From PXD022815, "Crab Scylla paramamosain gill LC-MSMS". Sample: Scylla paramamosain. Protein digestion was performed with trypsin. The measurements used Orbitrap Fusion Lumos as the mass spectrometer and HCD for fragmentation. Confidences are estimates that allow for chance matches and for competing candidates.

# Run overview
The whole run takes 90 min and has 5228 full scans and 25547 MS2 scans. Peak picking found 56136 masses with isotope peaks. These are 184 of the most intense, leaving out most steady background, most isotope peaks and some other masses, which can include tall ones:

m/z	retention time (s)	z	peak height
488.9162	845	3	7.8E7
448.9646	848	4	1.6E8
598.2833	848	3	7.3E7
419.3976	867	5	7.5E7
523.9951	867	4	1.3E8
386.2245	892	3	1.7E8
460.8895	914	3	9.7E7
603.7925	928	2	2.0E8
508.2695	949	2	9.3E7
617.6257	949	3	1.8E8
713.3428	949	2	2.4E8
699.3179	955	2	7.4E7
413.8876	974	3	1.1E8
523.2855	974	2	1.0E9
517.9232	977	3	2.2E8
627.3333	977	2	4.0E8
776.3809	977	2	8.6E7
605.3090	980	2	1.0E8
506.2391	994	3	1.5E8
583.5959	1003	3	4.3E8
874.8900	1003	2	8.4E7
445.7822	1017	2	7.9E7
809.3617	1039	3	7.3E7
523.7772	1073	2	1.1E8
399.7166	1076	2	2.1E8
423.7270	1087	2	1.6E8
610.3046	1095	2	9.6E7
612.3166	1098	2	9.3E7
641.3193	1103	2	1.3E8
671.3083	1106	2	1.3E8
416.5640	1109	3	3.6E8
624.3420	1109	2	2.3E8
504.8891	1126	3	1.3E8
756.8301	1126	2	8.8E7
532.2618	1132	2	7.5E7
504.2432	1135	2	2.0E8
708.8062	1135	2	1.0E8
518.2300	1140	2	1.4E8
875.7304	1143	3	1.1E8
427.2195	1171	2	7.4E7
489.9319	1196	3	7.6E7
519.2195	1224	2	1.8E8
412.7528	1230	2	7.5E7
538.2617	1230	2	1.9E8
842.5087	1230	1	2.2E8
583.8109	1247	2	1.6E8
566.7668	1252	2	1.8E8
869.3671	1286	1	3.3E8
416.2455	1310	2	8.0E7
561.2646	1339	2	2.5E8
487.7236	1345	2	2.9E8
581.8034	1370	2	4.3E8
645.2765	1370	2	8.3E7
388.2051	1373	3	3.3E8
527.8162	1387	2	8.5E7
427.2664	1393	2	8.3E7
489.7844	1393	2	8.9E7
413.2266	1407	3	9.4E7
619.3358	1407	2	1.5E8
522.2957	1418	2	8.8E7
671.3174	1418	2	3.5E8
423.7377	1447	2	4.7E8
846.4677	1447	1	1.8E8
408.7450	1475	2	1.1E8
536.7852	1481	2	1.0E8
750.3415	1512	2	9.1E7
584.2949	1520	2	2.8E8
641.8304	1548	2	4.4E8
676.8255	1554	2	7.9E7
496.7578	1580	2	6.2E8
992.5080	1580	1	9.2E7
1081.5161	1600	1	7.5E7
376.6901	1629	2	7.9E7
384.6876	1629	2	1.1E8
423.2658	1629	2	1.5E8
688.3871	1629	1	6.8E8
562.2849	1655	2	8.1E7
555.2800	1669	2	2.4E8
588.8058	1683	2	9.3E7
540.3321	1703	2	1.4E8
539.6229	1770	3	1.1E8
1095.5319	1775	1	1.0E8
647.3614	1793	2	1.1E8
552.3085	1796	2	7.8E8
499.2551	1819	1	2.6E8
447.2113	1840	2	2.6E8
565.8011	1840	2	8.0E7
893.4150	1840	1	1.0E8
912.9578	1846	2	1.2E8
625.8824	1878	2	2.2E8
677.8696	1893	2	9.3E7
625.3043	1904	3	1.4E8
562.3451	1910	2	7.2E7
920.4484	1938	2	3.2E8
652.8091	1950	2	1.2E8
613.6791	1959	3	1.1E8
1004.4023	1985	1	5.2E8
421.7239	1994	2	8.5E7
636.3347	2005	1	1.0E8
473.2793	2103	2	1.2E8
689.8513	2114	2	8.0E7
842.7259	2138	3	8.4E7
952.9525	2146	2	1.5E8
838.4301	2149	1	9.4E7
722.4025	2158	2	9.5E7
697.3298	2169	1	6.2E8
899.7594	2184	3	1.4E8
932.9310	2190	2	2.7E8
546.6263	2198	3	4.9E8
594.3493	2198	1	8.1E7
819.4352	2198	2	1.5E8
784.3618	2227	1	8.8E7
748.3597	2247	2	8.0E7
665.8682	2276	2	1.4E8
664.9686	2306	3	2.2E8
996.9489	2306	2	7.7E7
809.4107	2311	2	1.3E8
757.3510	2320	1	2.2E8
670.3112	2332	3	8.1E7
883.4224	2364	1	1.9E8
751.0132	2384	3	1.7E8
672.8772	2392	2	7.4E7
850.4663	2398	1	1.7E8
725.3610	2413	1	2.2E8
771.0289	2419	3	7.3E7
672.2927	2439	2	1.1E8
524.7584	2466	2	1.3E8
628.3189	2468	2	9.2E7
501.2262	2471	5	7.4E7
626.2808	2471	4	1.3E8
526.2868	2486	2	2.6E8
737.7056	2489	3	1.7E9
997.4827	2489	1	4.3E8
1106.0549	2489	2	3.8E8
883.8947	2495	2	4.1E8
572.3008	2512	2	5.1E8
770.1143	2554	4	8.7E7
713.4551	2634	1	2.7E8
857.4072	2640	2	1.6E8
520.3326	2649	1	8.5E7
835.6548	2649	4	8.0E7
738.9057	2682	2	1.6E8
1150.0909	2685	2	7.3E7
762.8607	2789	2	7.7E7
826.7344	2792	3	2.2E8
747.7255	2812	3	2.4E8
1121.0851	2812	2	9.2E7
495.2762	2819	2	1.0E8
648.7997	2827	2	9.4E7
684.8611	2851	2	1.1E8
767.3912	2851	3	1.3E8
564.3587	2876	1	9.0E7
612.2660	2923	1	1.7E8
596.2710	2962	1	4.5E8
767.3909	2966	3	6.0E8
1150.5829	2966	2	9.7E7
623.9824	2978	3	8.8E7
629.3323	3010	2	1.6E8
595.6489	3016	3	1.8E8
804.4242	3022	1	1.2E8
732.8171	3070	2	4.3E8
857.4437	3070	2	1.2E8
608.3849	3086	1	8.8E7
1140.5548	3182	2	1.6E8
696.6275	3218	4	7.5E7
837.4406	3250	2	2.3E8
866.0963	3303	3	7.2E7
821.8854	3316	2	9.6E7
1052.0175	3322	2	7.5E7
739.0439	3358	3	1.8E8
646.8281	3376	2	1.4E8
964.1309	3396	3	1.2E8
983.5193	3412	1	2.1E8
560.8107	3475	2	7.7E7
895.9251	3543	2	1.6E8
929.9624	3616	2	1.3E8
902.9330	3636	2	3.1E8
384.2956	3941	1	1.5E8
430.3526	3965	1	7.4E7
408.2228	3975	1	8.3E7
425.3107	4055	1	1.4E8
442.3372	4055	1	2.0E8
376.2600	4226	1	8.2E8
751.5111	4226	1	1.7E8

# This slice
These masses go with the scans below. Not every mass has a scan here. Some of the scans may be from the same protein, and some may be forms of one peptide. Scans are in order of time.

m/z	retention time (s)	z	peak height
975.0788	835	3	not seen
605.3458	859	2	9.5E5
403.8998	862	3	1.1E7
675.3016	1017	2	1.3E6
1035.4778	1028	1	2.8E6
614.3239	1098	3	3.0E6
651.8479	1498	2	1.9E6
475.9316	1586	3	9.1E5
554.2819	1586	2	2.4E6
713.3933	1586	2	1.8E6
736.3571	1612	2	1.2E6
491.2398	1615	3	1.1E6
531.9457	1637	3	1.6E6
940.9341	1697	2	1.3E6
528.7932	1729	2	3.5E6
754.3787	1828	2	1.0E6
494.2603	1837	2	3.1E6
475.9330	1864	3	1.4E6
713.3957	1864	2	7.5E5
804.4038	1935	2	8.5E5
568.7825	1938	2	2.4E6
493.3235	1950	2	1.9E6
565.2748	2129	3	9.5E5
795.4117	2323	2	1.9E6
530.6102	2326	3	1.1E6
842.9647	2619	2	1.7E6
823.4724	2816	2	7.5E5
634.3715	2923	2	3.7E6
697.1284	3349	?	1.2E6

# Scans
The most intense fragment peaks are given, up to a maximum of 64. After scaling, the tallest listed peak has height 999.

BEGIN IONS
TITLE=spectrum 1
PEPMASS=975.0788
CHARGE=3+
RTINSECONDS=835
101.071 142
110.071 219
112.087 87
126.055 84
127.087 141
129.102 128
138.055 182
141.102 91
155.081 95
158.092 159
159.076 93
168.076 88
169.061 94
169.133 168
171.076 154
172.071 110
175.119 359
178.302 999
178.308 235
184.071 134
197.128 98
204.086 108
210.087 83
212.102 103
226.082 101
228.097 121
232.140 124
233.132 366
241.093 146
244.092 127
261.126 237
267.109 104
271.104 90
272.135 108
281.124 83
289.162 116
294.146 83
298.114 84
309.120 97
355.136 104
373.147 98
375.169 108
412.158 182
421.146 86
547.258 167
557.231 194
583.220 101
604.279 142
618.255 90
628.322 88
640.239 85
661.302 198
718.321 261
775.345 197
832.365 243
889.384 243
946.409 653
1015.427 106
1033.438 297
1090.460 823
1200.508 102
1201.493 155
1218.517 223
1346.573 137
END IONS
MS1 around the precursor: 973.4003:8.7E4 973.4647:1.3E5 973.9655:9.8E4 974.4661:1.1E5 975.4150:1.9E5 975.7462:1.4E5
Sequences that fit:
1. M(ox)LNEGGPGSGSGNTGGSTGAQGSGGGGGGGGGGSGGR, very high
Protein: UV excision repair protein RAD23 (O3P69_003973, A0AAW0UFA4)
What each peak is:
101.071	Q immonium
112.087	R-NH3 immonium
127.087	int. GP-CO
155.081	int. GP
158.092	y1-NH3
159.076	int. TG
172.071	int. GN
175.119	y1
197.128	b2-CH4SO
212.102	int. GGP
226.082	int. NE-H2O
232.140	y2
233.132	a2
244.092	int. NE
261.126	b2
272.135	y3-NH3
289.162	y3
375.169	b3
547.258	y7
604.279	y8
618.255	b6
661.302	y9
718.321	y10
775.345	y11
832.365	y12
889.384	y13
946.409	y14
1015.427	y15-H2O
1033.438	y15
1090.460	y16
1200.508	y17-H2O
1201.493	y17-NH3
1218.517	y17
1346.573	y19

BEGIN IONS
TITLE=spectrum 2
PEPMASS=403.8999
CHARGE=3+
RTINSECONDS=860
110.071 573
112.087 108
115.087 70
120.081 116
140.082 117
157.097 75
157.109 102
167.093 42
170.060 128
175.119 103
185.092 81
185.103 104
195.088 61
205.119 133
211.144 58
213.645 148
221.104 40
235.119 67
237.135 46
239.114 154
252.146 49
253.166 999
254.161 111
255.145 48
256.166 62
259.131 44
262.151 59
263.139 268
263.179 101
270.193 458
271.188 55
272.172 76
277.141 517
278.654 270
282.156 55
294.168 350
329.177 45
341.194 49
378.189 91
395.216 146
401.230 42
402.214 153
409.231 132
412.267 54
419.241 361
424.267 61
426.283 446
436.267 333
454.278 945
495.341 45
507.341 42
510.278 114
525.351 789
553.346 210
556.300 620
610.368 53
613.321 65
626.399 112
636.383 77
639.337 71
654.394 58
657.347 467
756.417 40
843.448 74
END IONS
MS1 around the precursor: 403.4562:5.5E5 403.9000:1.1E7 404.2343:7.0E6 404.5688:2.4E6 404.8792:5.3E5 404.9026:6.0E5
Sequences that fit:
1. IRPSVTHRPF, very high
Protein: Homogentisate 1,2-dioxygenase (O3P69_009501, A0AAW0SU86)
What each peak is:
110.071	H immonium
112.087	R-NH3 immonium
120.081	F immonium
157.097	int. PS-CO
175.119	b3-H2O^2
185.092	int. PS
221.104	int. TH-H2O
239.114	int. TH
253.166	b2-NH3
254.161	int. RP
263.139	y2
270.193	b2
278.654	y4^2
294.168	int. HR
329.177	y5^2
341.194	int. RPS
395.216	int. THR
401.230	y3-H2O
402.214	y3-NH3
419.241	y3
426.283	a4
436.267	b4-H2O
454.278	b4
525.351	a5
553.346	b5
556.300	y4
626.399	a6
636.383	b6-H2O
639.337	y5-H2O
654.394	b6
657.347	y5
756.417	y6
843.448	y7

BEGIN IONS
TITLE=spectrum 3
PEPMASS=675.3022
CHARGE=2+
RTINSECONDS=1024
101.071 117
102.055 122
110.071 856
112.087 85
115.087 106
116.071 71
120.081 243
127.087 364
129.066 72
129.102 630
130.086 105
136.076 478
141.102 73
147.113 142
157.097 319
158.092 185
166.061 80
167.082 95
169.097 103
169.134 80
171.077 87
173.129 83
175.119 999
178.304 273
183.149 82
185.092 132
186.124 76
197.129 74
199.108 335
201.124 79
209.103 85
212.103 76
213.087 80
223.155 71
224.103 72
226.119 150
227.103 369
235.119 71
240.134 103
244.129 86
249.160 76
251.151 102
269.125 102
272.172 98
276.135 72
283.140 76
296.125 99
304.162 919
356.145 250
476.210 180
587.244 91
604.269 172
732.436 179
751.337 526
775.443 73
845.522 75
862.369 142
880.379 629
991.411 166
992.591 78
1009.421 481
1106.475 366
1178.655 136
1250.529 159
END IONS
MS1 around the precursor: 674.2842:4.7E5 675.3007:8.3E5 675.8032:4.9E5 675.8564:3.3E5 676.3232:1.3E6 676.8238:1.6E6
Sequences that fit:
1. VGSPEEFQGDER, very high
Protein: RNA helicase (O3P69_009134, A0AAW0TAG5)
What each peak is:
101.071	Q immonium
102.055	E immonium
112.087	R-NH3 immonium
120.081	F immonium
129.102	a2
157.097	b2
158.092	y1-NH3
167.082	int. SP-H2O
175.119	y1
185.092	int. SP
199.108	int. PE-CO
226.119	b3-H2O
227.103	int. PE
244.129	b3
276.135	int. FQ
304.162	y2
356.145	int. PEE
476.210	y4
587.244	y5-NH3
604.269	y5
751.337	y6
862.369	y7-H2O
880.379	y7
991.411	y8-H2O
1009.421	y8
1106.475	y9
1250.529	y11

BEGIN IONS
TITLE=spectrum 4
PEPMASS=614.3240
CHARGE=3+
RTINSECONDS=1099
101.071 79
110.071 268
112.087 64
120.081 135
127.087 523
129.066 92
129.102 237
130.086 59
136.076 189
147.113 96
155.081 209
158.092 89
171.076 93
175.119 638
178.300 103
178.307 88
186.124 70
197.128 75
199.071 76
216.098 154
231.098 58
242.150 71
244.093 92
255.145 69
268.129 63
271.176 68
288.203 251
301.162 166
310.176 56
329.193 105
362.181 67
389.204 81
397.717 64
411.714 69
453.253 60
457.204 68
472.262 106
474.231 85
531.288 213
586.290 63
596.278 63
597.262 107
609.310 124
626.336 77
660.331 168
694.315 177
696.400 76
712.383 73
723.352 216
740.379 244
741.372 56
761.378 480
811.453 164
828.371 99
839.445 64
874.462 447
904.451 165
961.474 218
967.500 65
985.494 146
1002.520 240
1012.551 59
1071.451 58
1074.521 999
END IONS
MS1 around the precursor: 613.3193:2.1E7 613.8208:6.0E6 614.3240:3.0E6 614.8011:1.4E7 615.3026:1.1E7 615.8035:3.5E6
Sequences that fit:
1. GSRPGK(carb)NVQLTENEIR, high
Protein: Serine/threonine-protein phosphatase (O3P69_012977, A0AAW0TTT3)
What each peak is:
101.071	Q immonium
112.087	R-NH3 immonium
158.092	y1-NH3
175.119	y1
271.176	y2-NH3
288.203	y2
301.162	b3
362.181	b7-NH3^2
411.714	b8-NH3^2
531.288	y4
609.310	b6-NH3
626.336	b6
660.331	y5
712.383	a7
723.352	b7-NH3
740.379	b7
761.378	y6
811.453	a8
839.445	b8
874.462	y7
967.500	b9
985.494	y8-NH3
1002.520	y8

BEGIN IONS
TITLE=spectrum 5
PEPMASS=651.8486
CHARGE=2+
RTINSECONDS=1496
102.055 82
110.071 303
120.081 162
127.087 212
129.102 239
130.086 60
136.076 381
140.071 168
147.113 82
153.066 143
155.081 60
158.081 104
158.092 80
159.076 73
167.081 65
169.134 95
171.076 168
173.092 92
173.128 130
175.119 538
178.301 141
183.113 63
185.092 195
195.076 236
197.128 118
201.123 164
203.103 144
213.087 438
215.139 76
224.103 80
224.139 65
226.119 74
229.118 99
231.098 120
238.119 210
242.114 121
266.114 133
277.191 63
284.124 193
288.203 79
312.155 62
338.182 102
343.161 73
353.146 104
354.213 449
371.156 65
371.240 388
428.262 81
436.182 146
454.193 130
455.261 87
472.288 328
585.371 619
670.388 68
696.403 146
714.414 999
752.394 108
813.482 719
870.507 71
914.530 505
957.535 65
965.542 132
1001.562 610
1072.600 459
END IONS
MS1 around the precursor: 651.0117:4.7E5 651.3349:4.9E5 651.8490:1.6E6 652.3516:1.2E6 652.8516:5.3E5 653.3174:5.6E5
Sequences that fit:
1. ETASTVELTPVR, very high
Protein: Homogentisate 1,2-dioxygenase (O3P69_009501, A0AAW0SU86)
What each peak is:
102.055	a1
155.081	int. TA-H2O
158.092	y1-NH3
159.076	int. AS
169.134	int. PV-CO
173.092	int. TA
173.128	int. TV-CO
175.119	y1
183.113	int. TV-H2O
197.128	int. PV
201.123	int. TV
203.103	a2
213.087	b2-H2O
215.139	int. LT
229.118	int. VE
231.098	b2
284.124	b3-H2O
354.213	y3-NH3
371.156	b4-H2O
371.240	y3
455.261	y4-NH3
472.288	y4
585.371	y5
696.403	y6-H2O
714.414	y6
813.482	y7
914.530	y8
1001.562	y9
1072.600	y10

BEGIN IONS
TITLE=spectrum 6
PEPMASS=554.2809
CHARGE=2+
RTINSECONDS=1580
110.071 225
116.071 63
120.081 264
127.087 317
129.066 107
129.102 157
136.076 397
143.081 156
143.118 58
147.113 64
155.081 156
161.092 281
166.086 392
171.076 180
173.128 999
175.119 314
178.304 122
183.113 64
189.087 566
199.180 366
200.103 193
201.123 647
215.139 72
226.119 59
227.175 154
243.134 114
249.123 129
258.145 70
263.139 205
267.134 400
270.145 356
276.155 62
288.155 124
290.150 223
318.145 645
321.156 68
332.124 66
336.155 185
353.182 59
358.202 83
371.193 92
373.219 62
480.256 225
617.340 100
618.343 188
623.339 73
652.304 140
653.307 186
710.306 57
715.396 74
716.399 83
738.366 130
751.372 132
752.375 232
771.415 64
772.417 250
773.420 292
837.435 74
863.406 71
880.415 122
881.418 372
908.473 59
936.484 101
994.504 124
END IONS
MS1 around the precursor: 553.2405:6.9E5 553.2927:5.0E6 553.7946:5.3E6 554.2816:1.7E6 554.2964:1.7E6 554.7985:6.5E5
Sequences that fit:
1. AGAAVDSFIEK, high
Protein: 6-phosphogluconate dehydrogenase, decarboxylating (O3P69_002561, A0AAW0UMH9)
What each peak is:
120.081	F immonium
129.066	b2
129.102	y1-H2O
147.113	y1
200.103	b3
258.145	y2-H2O
276.155	y2
623.339	y5
738.366	y6
837.435	y7
908.473	y8

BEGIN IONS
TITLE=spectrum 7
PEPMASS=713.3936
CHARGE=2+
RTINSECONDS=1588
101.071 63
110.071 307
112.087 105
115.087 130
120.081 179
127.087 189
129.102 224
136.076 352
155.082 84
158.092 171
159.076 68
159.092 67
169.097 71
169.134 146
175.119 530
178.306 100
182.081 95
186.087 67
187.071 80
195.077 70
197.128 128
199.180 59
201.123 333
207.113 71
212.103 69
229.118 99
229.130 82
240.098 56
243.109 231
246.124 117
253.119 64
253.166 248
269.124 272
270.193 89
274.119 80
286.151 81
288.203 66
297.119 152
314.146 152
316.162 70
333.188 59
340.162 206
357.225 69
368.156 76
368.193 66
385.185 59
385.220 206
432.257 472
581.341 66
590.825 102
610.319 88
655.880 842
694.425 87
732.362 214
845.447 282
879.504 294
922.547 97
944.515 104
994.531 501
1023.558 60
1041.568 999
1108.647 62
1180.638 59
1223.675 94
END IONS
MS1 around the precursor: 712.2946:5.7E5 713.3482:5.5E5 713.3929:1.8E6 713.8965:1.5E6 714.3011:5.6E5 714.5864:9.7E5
Sequences that fit:
1. DLRPVLGQDVSAR, very high
Protein: RNA helicase (O3P69_009134, A0AAW0TAG5)
What each peak is:
101.071	Q immonium
112.087	R-NH3 immonium
158.092	y1-NH3
159.076	int. SA
169.134	int. PV-CO
175.119	y1
186.087	int. GQ
197.128	int. PV
201.123	a2
229.118	b2
229.130	y2-NH3
270.193	int. LR
316.162	y3-NH3
333.188	y3
357.225	a3
368.193	b3-NH3
385.220	b3
432.257	y4
581.341	b5
590.825	b11^2
610.319	int. PVLGQD
655.880	y12^2
694.425	b6
732.362	y7
845.447	y8
879.504	b8
944.515	y9
994.531	b9
1023.558	y10-H2O
1041.568	y10
1180.638	b11

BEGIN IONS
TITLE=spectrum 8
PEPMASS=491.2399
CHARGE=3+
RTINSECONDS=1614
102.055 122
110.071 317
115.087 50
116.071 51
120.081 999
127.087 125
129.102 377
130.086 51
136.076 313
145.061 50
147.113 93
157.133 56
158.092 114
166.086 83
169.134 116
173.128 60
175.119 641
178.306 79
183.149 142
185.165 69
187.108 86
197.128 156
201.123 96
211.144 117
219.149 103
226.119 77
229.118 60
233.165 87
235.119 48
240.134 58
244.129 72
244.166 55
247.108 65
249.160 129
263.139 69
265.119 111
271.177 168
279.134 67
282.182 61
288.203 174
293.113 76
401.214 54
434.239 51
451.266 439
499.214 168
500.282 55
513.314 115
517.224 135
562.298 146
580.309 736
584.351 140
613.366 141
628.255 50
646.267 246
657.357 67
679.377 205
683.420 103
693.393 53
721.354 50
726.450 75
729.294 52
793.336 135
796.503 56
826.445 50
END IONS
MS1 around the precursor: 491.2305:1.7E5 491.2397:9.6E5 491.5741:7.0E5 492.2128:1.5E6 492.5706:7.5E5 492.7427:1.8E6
Sequences that fit:
1. SGDKEEFVEYIR, very high
Protein: 6-phosphogluconate dehydrogenase, decarboxylating (O3P69_002561, A0AAW0UMH9)
What each peak is:
102.055	E immonium
120.081	F immonium
136.076	Y immonium
145.061	b2
158.092	y1-NH3
175.119	y1
201.123	int. VE-CO
229.118	int. VE
244.129	int. DK
265.119	int. EY-CO
271.177	y2-NH3
288.203	y2
293.113	int. EY
434.239	y3-NH3
451.266	y3
499.214	b5-H2O
517.224	b5
562.298	y4-H2O
580.309	y4
628.255	b6-H2O
646.267	b6
679.377	y5
793.336	b7
826.445	y6

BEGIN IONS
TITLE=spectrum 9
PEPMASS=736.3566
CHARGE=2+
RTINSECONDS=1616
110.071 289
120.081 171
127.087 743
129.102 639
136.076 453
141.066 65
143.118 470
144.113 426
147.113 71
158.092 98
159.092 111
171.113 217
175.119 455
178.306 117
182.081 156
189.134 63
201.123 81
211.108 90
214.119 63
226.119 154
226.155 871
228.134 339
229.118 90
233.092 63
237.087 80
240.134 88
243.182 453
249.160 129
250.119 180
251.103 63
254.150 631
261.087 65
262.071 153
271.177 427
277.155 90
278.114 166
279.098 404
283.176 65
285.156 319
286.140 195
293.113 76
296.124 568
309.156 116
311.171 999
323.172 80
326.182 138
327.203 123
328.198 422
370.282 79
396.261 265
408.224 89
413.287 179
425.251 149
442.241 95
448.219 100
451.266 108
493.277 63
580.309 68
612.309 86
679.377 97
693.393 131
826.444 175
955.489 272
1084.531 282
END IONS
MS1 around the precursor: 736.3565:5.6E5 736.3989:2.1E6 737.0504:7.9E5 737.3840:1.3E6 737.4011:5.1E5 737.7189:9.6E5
The same neutral mass as scan 8, in a different charge state and at about the same time. Shared peaks include that scan's y1, y3, y4, y5 and y6.
Sequences that fit:
1. SGDKEEFVEYIR, very high
Protein: 6-phosphogluconate dehydrogenase, decarboxylating (O3P69_002561, A0AAW0UMH9)
What each peak is:
120.081	F immonium
136.076	Y immonium
158.092	y1-NH3
175.119	y1
271.177	y2-NH3
451.266	y3
580.309	y4
679.377	y5
826.444	y6
955.489	y7
1084.531	y8

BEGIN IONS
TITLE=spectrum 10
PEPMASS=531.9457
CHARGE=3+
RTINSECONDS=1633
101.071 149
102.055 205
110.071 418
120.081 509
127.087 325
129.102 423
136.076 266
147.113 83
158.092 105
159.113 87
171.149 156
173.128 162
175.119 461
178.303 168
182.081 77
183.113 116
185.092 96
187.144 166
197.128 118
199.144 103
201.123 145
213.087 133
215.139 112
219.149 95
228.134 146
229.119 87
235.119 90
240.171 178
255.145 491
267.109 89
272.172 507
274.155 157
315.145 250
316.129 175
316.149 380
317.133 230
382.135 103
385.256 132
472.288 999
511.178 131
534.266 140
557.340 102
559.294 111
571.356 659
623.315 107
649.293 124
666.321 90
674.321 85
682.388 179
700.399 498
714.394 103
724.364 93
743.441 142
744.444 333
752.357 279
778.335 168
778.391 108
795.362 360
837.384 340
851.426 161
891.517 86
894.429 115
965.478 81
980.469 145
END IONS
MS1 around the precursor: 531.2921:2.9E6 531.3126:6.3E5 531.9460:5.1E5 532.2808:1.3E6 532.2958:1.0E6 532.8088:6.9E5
Sequences that fit:
1. K(carb)LHEDEVEVSLPR, moderate
Protein: Serpin domain-containing protein (O3P69_015334, A0AAW0T4Z8), if the peptide is right
What each peak is:
102.055	E immonium
110.071	H immonium
158.092	y1-NH3
173.128	int. SL-CO
175.119	y1
183.113	int. SL-H2O
201.123	int. SL
228.134	y4-NH3^2
229.119	int. EV
255.145	y2-NH3
267.109	int. HE
272.172	y2
316.149	int. EVS
382.135	int. HED
385.256	y3
472.288	y4
511.178	int. HEDE
534.266	b4-NH3
571.356	y5
649.293	b5-NH3
666.321	b5
682.388	y6-H2O
700.399	y6
778.335	b6-NH3
795.362	b6
894.429	b7

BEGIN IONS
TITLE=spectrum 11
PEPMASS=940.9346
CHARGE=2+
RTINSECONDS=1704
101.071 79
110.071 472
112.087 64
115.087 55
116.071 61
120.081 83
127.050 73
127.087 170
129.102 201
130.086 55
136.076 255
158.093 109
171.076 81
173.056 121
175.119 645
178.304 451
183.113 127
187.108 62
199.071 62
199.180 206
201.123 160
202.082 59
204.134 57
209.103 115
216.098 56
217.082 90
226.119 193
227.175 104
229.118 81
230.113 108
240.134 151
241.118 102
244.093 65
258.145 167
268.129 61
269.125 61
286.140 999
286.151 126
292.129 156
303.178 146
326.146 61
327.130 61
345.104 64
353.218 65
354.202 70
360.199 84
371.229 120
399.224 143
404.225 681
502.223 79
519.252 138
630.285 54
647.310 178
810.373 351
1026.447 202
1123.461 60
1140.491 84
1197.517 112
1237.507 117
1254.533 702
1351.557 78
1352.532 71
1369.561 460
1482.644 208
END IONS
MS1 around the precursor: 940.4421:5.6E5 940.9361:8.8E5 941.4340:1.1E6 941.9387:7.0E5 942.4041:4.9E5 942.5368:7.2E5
Sequences that fit:
1. GDIIIDGGNSEYQDTQR, very high
Protein: 6-phosphogluconate dehydrogenase, decarboxylating (O3P69_002561, A0AAW0UMH9)
What each peak is:
101.071	Q immonium
112.087	R-NH3 immonium
136.076	Y immonium
158.093	y1-NH3
173.056	b2
175.119	y1
199.071	int. SE-H2O
199.180	int. II-CO
201.123	int. DI-CO
202.082	int. NS
216.098	int. QD-CO
217.082	int. SE
227.175	int. II
229.118	int. DI
230.113	int. TQ
244.093	int. QD
258.145	a3
268.129	b3-H2O
286.140	b3
286.151	y2-NH3
292.129	int. YQ
303.178	y2
371.229	a4
399.224	b4
404.225	y3
502.223	y4-NH3
519.252	y4
630.285	y5-NH3
647.310	y5
810.373	y6
1026.447	y8
1123.461	y9-NH3
1140.491	y9
1197.517	y10
1237.507	y11-NH3
1254.533	y11
1351.557	y12-H2O
1352.532	y12-NH3
1369.561	y12
1482.644	y13

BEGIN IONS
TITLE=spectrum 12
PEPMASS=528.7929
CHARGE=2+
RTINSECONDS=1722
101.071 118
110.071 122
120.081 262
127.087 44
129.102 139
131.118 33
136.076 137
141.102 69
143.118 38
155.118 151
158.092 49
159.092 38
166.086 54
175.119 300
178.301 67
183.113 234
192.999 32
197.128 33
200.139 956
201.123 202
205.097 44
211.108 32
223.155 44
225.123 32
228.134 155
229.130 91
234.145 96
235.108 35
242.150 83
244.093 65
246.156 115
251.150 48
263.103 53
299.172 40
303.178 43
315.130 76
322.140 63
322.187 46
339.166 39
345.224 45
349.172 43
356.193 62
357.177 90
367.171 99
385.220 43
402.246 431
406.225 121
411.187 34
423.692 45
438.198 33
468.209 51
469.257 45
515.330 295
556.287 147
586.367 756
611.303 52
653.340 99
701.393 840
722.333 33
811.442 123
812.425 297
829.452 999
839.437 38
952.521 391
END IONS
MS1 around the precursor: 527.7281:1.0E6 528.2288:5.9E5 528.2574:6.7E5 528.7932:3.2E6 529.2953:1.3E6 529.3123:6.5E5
Sequences that fit:
1. NLQDALGVAR, very high
Protein: T-complex protein 1 subunit gamma (O3P69_013496, A0AAW0SBI5)
What each peak is:
101.071	Q immonium
158.092	y1-NH3
175.119	y1
200.139	a2
211.108	b2-NH3
228.134	b2
229.130	y2-NH3
242.150	int. LQ
244.093	int. QD
246.156	y2
315.130	int. QDA
339.166	b3-NH3
345.224	y3
356.193	b3
357.177	int. LQD
385.220	y4-NH3
402.246	y4
406.225	y8-H2O^2
515.330	y5
586.367	y6
701.393	y7
812.425	y8-NH3
829.452	y8

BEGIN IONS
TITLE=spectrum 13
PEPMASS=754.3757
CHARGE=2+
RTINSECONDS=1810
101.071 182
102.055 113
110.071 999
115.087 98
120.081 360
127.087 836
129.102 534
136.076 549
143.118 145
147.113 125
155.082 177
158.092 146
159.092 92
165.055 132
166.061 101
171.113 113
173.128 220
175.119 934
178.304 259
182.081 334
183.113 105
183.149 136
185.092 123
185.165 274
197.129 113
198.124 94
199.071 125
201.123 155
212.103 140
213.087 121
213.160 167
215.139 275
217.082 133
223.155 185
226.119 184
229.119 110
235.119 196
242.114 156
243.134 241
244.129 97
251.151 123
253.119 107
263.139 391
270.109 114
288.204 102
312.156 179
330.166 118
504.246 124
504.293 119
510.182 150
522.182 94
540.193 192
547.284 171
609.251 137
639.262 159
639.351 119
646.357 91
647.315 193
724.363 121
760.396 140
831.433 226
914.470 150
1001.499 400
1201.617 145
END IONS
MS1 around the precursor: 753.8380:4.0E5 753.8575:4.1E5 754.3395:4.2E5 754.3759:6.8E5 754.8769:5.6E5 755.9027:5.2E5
Sequences that fit:
1. LESLSM(ox)ANVGLSDR, high
Protein: Tropomodulin (O3P69_016423, A0AAW0TEB7)
What each peak is:
102.055	E immonium
158.092	y1-NH3
175.119	y1
215.139	a2
243.134	b2
312.156	b3-H2O
330.166	b3
547.284	y5
646.357	y6
760.396	y7
831.433	y8
914.470	y9-CH4SO
1001.499	y10-CH4SO
1201.617	y12-CH4SO

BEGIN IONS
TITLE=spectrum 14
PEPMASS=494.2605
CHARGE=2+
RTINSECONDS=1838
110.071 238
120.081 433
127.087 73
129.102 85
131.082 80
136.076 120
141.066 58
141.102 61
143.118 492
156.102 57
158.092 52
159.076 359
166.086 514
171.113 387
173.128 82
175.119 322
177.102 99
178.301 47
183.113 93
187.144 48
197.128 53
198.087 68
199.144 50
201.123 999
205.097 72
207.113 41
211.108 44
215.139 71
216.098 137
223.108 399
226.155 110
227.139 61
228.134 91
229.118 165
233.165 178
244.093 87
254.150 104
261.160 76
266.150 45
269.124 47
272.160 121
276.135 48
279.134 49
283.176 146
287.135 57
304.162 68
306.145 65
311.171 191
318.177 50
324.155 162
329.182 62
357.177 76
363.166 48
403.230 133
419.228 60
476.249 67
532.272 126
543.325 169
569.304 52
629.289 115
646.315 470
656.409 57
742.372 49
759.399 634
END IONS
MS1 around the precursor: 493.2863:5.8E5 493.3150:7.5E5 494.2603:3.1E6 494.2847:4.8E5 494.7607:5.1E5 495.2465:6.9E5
Sequences that fit:
1. DILNEVER, high
Protein: T-complex protein 1 subunit gamma (O3P69_013496, A0AAW0SBI5)
What each peak is:
158.092	y1-NH3
175.119	y1
201.123	a2
211.108	b2-H2O
229.118	b2
287.135	y2-NH3
304.162	y2
357.177	int. LNE
403.230	y3
532.272	y4
629.289	y5-NH3
646.315	y5
742.372	y6-NH3
759.399	y6

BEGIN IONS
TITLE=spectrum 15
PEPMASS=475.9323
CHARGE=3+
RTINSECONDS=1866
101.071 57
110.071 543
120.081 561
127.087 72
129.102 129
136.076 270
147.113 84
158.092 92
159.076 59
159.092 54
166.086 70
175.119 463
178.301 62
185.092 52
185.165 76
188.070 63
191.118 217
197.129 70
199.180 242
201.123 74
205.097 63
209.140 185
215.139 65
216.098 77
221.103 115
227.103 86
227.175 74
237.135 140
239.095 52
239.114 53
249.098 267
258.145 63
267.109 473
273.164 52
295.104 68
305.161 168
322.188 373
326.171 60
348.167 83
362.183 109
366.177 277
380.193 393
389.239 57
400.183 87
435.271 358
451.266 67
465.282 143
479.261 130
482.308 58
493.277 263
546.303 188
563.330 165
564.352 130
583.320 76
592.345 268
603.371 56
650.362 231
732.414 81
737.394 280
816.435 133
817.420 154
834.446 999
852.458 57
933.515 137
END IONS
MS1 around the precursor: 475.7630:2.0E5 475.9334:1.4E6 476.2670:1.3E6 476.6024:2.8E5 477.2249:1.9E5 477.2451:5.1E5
Sequences that fit:
1. LLEHVPSSQIFR, very high
Protein: RNA helicase (O3P69_009134, A0AAW0TAG5)
What each peak is:
101.071	Q immonium
110.071	H immonium
120.081	F immonium
158.092	y1-NH3
175.119	y1
185.092	int. PS
197.129	int. VP
199.180	a2
209.140	int. HV-CO
216.098	int. SQ
227.175	b2
237.135	int. HV
239.114	int. EH-CO
249.098	int. EH-H2O
267.109	int. EH
305.161	y2-NH3
322.188	y2
348.167	int. EHV-H2O
362.183	int. LEH-H2O
366.177	int. EHV
380.193	int. LEH
400.183	int. PSSQ
435.271	y3
465.282	a4
479.261	int. LEHV
493.277	b4
546.303	y4-NH3
563.330	y4
564.352	a5
592.345	b5
650.362	y5
737.394	y6
816.435	y7-H2O
817.420	y7-NH3
834.446	y7
933.515	y8

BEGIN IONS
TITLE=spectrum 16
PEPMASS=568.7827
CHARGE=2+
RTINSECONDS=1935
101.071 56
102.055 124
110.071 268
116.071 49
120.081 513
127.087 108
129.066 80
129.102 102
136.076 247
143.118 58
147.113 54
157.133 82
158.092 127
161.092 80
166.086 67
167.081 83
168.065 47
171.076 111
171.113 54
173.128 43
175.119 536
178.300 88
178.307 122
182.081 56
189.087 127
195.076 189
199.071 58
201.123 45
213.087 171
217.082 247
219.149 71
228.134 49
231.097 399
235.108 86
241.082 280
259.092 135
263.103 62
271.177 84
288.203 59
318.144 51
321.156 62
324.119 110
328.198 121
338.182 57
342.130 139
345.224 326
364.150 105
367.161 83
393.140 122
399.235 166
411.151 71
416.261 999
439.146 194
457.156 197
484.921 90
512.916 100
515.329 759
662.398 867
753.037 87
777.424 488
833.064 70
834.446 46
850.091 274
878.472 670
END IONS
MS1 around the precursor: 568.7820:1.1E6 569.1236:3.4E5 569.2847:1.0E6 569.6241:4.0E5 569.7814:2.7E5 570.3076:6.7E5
Sequences that fit:
1. EETDFVAGLR, very high
Protein: Homogentisate 1,2-dioxygenase (O3P69_009501, A0AAW0SU86)
What each peak is:
101.071	int. AG-CO
102.055	a1
120.081	F immonium
129.066	int. AG
143.118	int. VA-CO
158.092	y1-NH3
171.113	int. VA
175.119	y1
189.087	int. TD-CO
199.071	int. TD-H2O
217.082	int. TD
228.134	int. VAG
231.097	a2
235.108	int. DF-CO
241.082	b2-H2O
259.092	b2
263.103	int. DF
271.177	y2-NH3
288.203	y2
328.198	y3-NH3
342.130	b3-H2O
345.224	y3
364.150	int. TDF
399.235	y4-NH3
416.261	y4
457.156	b4-H2O
515.329	y5
662.398	y6
777.424	y7
878.472	y8

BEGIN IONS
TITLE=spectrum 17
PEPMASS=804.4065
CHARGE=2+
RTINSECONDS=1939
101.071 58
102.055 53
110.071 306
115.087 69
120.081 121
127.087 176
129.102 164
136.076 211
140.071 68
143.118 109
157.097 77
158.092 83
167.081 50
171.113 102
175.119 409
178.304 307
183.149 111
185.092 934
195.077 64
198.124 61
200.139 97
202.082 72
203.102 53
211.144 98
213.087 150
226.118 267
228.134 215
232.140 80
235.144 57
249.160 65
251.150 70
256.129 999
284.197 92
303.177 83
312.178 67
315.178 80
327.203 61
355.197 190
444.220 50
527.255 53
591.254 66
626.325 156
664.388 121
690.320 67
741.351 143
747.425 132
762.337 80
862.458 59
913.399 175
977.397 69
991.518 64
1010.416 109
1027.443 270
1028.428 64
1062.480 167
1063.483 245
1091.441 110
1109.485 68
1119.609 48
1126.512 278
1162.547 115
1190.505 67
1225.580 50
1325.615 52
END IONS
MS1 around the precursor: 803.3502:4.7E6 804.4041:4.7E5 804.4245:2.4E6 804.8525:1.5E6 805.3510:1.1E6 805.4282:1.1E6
Sequences that fit:
1. GLLYVGSGVSGGEEGAR, high
Protein: 6-phosphogluconate dehydrogenase, decarboxylating (O3P69_002561, A0AAW0UMH9)
What each peak is:
102.055	E immonium
136.076	Y immonium
143.118	a2
158.092	y1-NH3
171.113	b2
175.119	y1
284.197	b3
303.177	y3
762.337	y8
1062.480	y12

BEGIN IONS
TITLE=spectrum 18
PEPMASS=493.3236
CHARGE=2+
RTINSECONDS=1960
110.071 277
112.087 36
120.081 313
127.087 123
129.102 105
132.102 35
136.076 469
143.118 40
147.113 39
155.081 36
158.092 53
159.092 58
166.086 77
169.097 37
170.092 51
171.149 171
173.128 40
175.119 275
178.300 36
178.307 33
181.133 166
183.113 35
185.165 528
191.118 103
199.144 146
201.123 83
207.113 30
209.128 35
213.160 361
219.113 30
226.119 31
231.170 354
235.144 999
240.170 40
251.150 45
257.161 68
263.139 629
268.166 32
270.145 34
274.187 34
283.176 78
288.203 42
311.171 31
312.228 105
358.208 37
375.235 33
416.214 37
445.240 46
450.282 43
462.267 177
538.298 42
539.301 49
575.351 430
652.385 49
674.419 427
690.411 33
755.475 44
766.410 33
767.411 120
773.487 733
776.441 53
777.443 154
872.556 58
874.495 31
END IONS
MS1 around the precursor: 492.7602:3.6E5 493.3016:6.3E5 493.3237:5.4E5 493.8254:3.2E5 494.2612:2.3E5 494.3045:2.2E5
Sequences that fit:
1. LVVVISTVR, very high
Protein: RNA helicase (O3P69_009134, A0AAW0TAG5)
What each peak is:
112.087	R-NH3 immonium
158.092	y1-NH3
175.119	y1
185.165	a2
213.160	b2
257.161	y2-NH3
274.187	y2
312.228	b3
358.208	y3-NH3
375.235	y3
445.240	y4-NH3
462.267	y4
575.351	y5
674.419	y6
755.475	y7-H2O
773.487	y7
872.556	y8

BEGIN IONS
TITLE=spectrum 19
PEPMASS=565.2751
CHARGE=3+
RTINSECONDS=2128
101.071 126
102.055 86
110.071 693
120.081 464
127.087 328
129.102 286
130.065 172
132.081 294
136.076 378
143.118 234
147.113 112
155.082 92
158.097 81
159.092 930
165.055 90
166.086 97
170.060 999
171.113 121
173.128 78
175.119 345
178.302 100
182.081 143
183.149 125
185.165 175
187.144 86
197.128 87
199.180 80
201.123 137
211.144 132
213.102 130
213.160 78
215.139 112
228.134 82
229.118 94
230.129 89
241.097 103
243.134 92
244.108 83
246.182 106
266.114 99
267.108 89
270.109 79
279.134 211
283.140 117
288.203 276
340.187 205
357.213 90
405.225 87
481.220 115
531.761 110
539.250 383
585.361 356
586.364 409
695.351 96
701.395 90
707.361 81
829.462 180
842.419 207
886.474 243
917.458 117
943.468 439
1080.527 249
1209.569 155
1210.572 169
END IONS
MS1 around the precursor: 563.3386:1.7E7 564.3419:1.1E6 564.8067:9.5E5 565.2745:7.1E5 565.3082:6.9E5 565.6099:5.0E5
Sequences that fit:
1. WAVQEHTFRPPYY, very high
Protein: Homogentisate 1,2-dioxygenase (O3P69_009501, A0AAW0SU86)
What each peak is:
101.071	Q immonium
102.055	E immonium
110.071	H immonium
120.081	F immonium
136.076	Y immonium
159.092	W immonium
182.081	y1
230.129	a2
405.225	int. TFR
531.761	y8-H2O^2
539.250	y4
695.351	y5
842.419	y6
943.468	y7
1080.527	y8
1209.569	y9
1210.572	y9+i

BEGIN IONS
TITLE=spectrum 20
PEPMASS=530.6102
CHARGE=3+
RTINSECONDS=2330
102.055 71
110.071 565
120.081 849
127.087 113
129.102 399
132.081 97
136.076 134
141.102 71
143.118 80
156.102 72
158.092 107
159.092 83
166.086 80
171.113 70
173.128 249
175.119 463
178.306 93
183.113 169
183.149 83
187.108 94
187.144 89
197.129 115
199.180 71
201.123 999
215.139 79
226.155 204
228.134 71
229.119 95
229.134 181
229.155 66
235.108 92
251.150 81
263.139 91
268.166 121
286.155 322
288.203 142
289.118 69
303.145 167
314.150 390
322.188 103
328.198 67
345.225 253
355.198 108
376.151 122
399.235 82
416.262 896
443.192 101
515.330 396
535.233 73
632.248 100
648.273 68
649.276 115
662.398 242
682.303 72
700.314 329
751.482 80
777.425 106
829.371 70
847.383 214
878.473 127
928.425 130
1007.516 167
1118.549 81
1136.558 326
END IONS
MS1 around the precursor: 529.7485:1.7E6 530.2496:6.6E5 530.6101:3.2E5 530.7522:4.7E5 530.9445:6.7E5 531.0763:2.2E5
Compared with scan 16, the neutral mass is about 453.26 Da heavier. Recurring here: scan 16's y1, y2, y3, y4, y5, y6, y7 and y8.
Sequences that fit:
1. DIPKEETDFVAGLR, very high
Protein: Homogentisate 1,2-dioxygenase (O3P69_009501, A0AAW0SU86)
What each peak is:
102.055	E immonium
120.081	F immonium
143.118	int. VA-CO
158.092	y1-NH3
171.113	int. VA
175.119	y1
201.123	a2
226.155	int. PK
228.134	int. VAG
229.119	b2
288.203	y2
328.198	y3-NH3
345.225	y3
355.198	int. PKE
399.235	y4-NH3
416.262	y4
515.330	y5
662.398	y6
700.314	int. PKEETD
777.425	y7
878.473	y8
928.425	b8
1007.516	y9
1118.549	y10-H2O
1136.558	y10

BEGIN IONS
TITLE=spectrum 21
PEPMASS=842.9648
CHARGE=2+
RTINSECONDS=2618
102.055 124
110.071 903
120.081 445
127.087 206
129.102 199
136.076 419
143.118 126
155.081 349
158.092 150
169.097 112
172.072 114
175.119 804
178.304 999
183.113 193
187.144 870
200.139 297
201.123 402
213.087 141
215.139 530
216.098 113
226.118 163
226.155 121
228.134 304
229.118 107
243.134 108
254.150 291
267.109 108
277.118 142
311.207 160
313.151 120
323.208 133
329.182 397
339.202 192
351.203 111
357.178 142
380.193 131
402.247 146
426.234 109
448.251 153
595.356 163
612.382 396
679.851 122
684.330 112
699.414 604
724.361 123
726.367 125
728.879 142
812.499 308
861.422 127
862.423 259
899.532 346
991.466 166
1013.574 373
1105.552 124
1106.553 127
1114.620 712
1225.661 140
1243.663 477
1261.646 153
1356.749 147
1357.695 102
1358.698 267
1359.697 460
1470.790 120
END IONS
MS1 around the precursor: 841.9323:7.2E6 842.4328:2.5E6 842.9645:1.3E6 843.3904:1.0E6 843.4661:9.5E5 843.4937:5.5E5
Sequences that fit:
1. TLNLETNSISPAGIVR, very high
Protein: Tropomodulin (O3P69_016423, A0AAW0TEB7)
What each peak is:
102.055	E immonium
158.092	y1-NH3
175.119	y1
187.144	a2
215.139	b2
226.118	int. PAG
313.151	int. SPAG
329.182	b3
339.202	int. PAGI
357.178	int. NLE
595.356	y6-NH3
612.382	y6
699.414	y7
812.499	y8
899.532	y9
1013.574	y10
1114.620	y11
1225.661	y12-H2O
1243.663	y12
1356.749	y13
1470.790	y14

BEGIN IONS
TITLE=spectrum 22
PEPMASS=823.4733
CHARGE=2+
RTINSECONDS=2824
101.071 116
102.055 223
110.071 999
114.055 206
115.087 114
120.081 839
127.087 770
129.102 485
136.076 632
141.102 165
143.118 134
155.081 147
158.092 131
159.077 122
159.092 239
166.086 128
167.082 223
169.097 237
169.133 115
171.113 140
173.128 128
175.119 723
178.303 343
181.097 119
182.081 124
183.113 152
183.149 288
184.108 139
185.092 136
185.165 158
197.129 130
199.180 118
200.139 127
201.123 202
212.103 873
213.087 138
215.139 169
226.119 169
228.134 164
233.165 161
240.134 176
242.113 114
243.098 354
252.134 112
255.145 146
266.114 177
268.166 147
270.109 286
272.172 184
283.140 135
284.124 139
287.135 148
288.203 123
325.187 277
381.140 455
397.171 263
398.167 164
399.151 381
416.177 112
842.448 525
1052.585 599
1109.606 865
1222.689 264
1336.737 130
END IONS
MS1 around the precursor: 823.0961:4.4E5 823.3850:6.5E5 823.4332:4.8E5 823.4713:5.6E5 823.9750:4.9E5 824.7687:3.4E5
Sequences that fit:
1. VLPNLGPIGANGLASPR, high
Protein: Homogentisate 1,2-dioxygenase (O3P69_009501, A0AAW0SU86)
What each peak is:
158.092	y1-NH3
175.119	y1
185.165	a2
255.145	y2-NH3
268.166	int. LGP
272.172	y2
325.187	int. LPN
842.448	y9
1052.585	y11
1109.606	y12
1222.689	y13
1336.737	y14

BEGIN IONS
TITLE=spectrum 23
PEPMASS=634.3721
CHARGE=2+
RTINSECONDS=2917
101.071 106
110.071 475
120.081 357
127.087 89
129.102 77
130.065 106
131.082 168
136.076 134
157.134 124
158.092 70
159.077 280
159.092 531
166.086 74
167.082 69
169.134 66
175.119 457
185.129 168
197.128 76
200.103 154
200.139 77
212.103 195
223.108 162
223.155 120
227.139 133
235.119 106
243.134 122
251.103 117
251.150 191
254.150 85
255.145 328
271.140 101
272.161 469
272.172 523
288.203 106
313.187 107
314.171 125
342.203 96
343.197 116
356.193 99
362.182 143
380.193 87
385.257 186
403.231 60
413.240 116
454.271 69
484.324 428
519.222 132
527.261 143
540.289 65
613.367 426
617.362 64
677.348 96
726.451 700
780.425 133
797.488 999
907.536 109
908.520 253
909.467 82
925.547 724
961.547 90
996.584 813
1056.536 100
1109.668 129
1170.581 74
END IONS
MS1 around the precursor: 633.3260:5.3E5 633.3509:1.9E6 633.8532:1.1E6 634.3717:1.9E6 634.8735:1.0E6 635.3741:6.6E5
Sequences that fit:
1. SALAQALEVIPR, very high
Protein: T-complex protein 1 subunit gamma (O3P69_013496, A0AAW0SBI5)
What each peak is:
101.071	Q immonium
131.082	a2
157.134	int. AL-CO
158.092	y1-NH3
159.077	b2
175.119	y1
185.129	int. AL
200.103	int. AQ
243.134	int. LE
254.150	b3-H2O
255.145	y2-NH3
271.140	int. AQA
272.161	b3
272.172	y2
313.187	int. LAQ
314.171	int. ALE
342.203	int. LEV
343.197	b4
385.257	y3
413.240	int. ALEV
454.271	y8-H2O^2
484.324	y4
613.367	y5
726.451	y6
797.488	y7
907.536	y8-H2O
908.520	y8-NH3
925.547	y8
1109.668	y10

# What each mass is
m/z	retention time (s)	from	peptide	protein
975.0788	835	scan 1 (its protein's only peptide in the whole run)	M(ox)LNEGGPGSGSGNTGGSTGAQGSGGGGGGGGGGSGGR	UV excision repair protein RAD23 (A0AAW0UFA4) (rests on one peptide)
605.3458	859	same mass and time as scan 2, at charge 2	IRPSVTHRPF	Homogentisate 1,2-dioxygenase (A0AAW0SU86)
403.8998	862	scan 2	IRPSVTHRPF	Homogentisate 1,2-dioxygenase (A0AAW0SU86)
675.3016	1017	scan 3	VGSPEEFQGDER	RNA helicase (A0AAW0TAG5)
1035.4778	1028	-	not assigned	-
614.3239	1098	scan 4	GSRPGK(carb)NVQLTENEIR	Serine/threonine-protein phosphatase (A0AAW0TTT3)
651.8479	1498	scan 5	ETASTVELTPVR	Homogentisate 1,2-dioxygenase (A0AAW0SU86)
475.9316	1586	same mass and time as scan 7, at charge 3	DLRPVLGQDVSAR	RNA helicase (A0AAW0TAG5)
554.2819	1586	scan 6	AGAAVDSFIEK	6-phosphogluconate dehydrogenase, decarboxylating (A0AAW0UMH9)
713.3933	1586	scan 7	DLRPVLGQDVSAR	RNA helicase (A0AAW0TAG5)
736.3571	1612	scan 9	SGDKEEFVEYIR	6-phosphogluconate dehydrogenase, decarboxylating (A0AAW0UMH9)
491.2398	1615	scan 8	SGDKEEFVEYIR	6-phosphogluconate dehydrogenase, decarboxylating (A0AAW0UMH9)
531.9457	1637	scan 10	K(carb)LHEDEVEVSLPR (uncertain)	Serpin domain-containing protein (A0AAW0T4Z8), if the peptide is right
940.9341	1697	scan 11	GDIIIDGGNSEYQDTQR	6-phosphogluconate dehydrogenase, decarboxylating (A0AAW0UMH9)
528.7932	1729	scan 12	NLQDALGVAR	T-complex protein 1 subunit gamma (A0AAW0SBI5)
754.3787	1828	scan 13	LESLSM(ox)ANVGLSDR	Tropomodulin (A0AAW0TEB7)
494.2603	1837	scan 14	DILNEVER	T-complex protein 1 subunit gamma (A0AAW0SBI5)
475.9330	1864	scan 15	LLEHVPSSQIFR	RNA helicase (A0AAW0TAG5)
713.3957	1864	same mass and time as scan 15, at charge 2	LLEHVPSSQIFR	RNA helicase (A0AAW0TAG5)
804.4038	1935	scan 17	GLLYVGSGVSGGEEGAR	6-phosphogluconate dehydrogenase, decarboxylating (A0AAW0UMH9)
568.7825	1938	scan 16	EETDFVAGLR	Homogentisate 1,2-dioxygenase (A0AAW0SU86)
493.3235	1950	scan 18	LVVVISTVR	RNA helicase (A0AAW0TAG5)
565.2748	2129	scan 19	WAVQEHTFRPPYY	Homogentisate 1,2-dioxygenase (A0AAW0SU86)
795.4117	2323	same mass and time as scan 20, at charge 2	DIPKEETDFVAGLR	Homogentisate 1,2-dioxygenase (A0AAW0SU86)
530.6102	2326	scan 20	DIPKEETDFVAGLR	Homogentisate 1,2-dioxygenase (A0AAW0SU86)
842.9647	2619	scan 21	TLNLETNSISPAGIVR	Tropomodulin (A0AAW0TEB7)
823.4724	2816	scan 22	VLPNLGPIGANGLASPR	Homogentisate 1,2-dioxygenase (A0AAW0SU86)
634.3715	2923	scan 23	SALAQALEVIPR	T-complex protein 1 subunit gamma (A0AAW0SBI5)
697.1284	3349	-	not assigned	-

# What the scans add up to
- Scans 2, 5, 16, 19, 20 and 22: 6 peptides of Homogentisate 1,2-dioxygenase (O3P69_009501, A0AAW0SU86). These scans cover residues 65-74, 102-115, 207-223, 319-331 and 376-387 of its 441 residues.
- Scans 3, 7, 15 and 18: 4 peptides of RNA helicase (O3P69_009134, A0AAW0TAG5). These scans cover residues 498-509, 770-790 and 874-886 of its 898 residues.
- Scans 6, 8, 9, 11 and 17: 4 peptides of 6-phosphogluconate dehydrogenase, decarboxylating (O3P69_002561, A0AAW0UMH9). These scans cover residues 79-89, 97-113, 122-138 and 314-325 of its 484 residues.
- Scans 12, 14 and 23: 3 peptides of T-complex protein 1 subunit gamma (O3P69_013496, A0AAW0SBI5). These scans cover residues 385-402 and 441-452 of its 542 residues.
- Scans 13 and 21: 2 peptides of Tropomodulin (O3P69_016423, A0AAW0TEB7). These scans cover residues 235-248 and 265-280 of its 428 residues.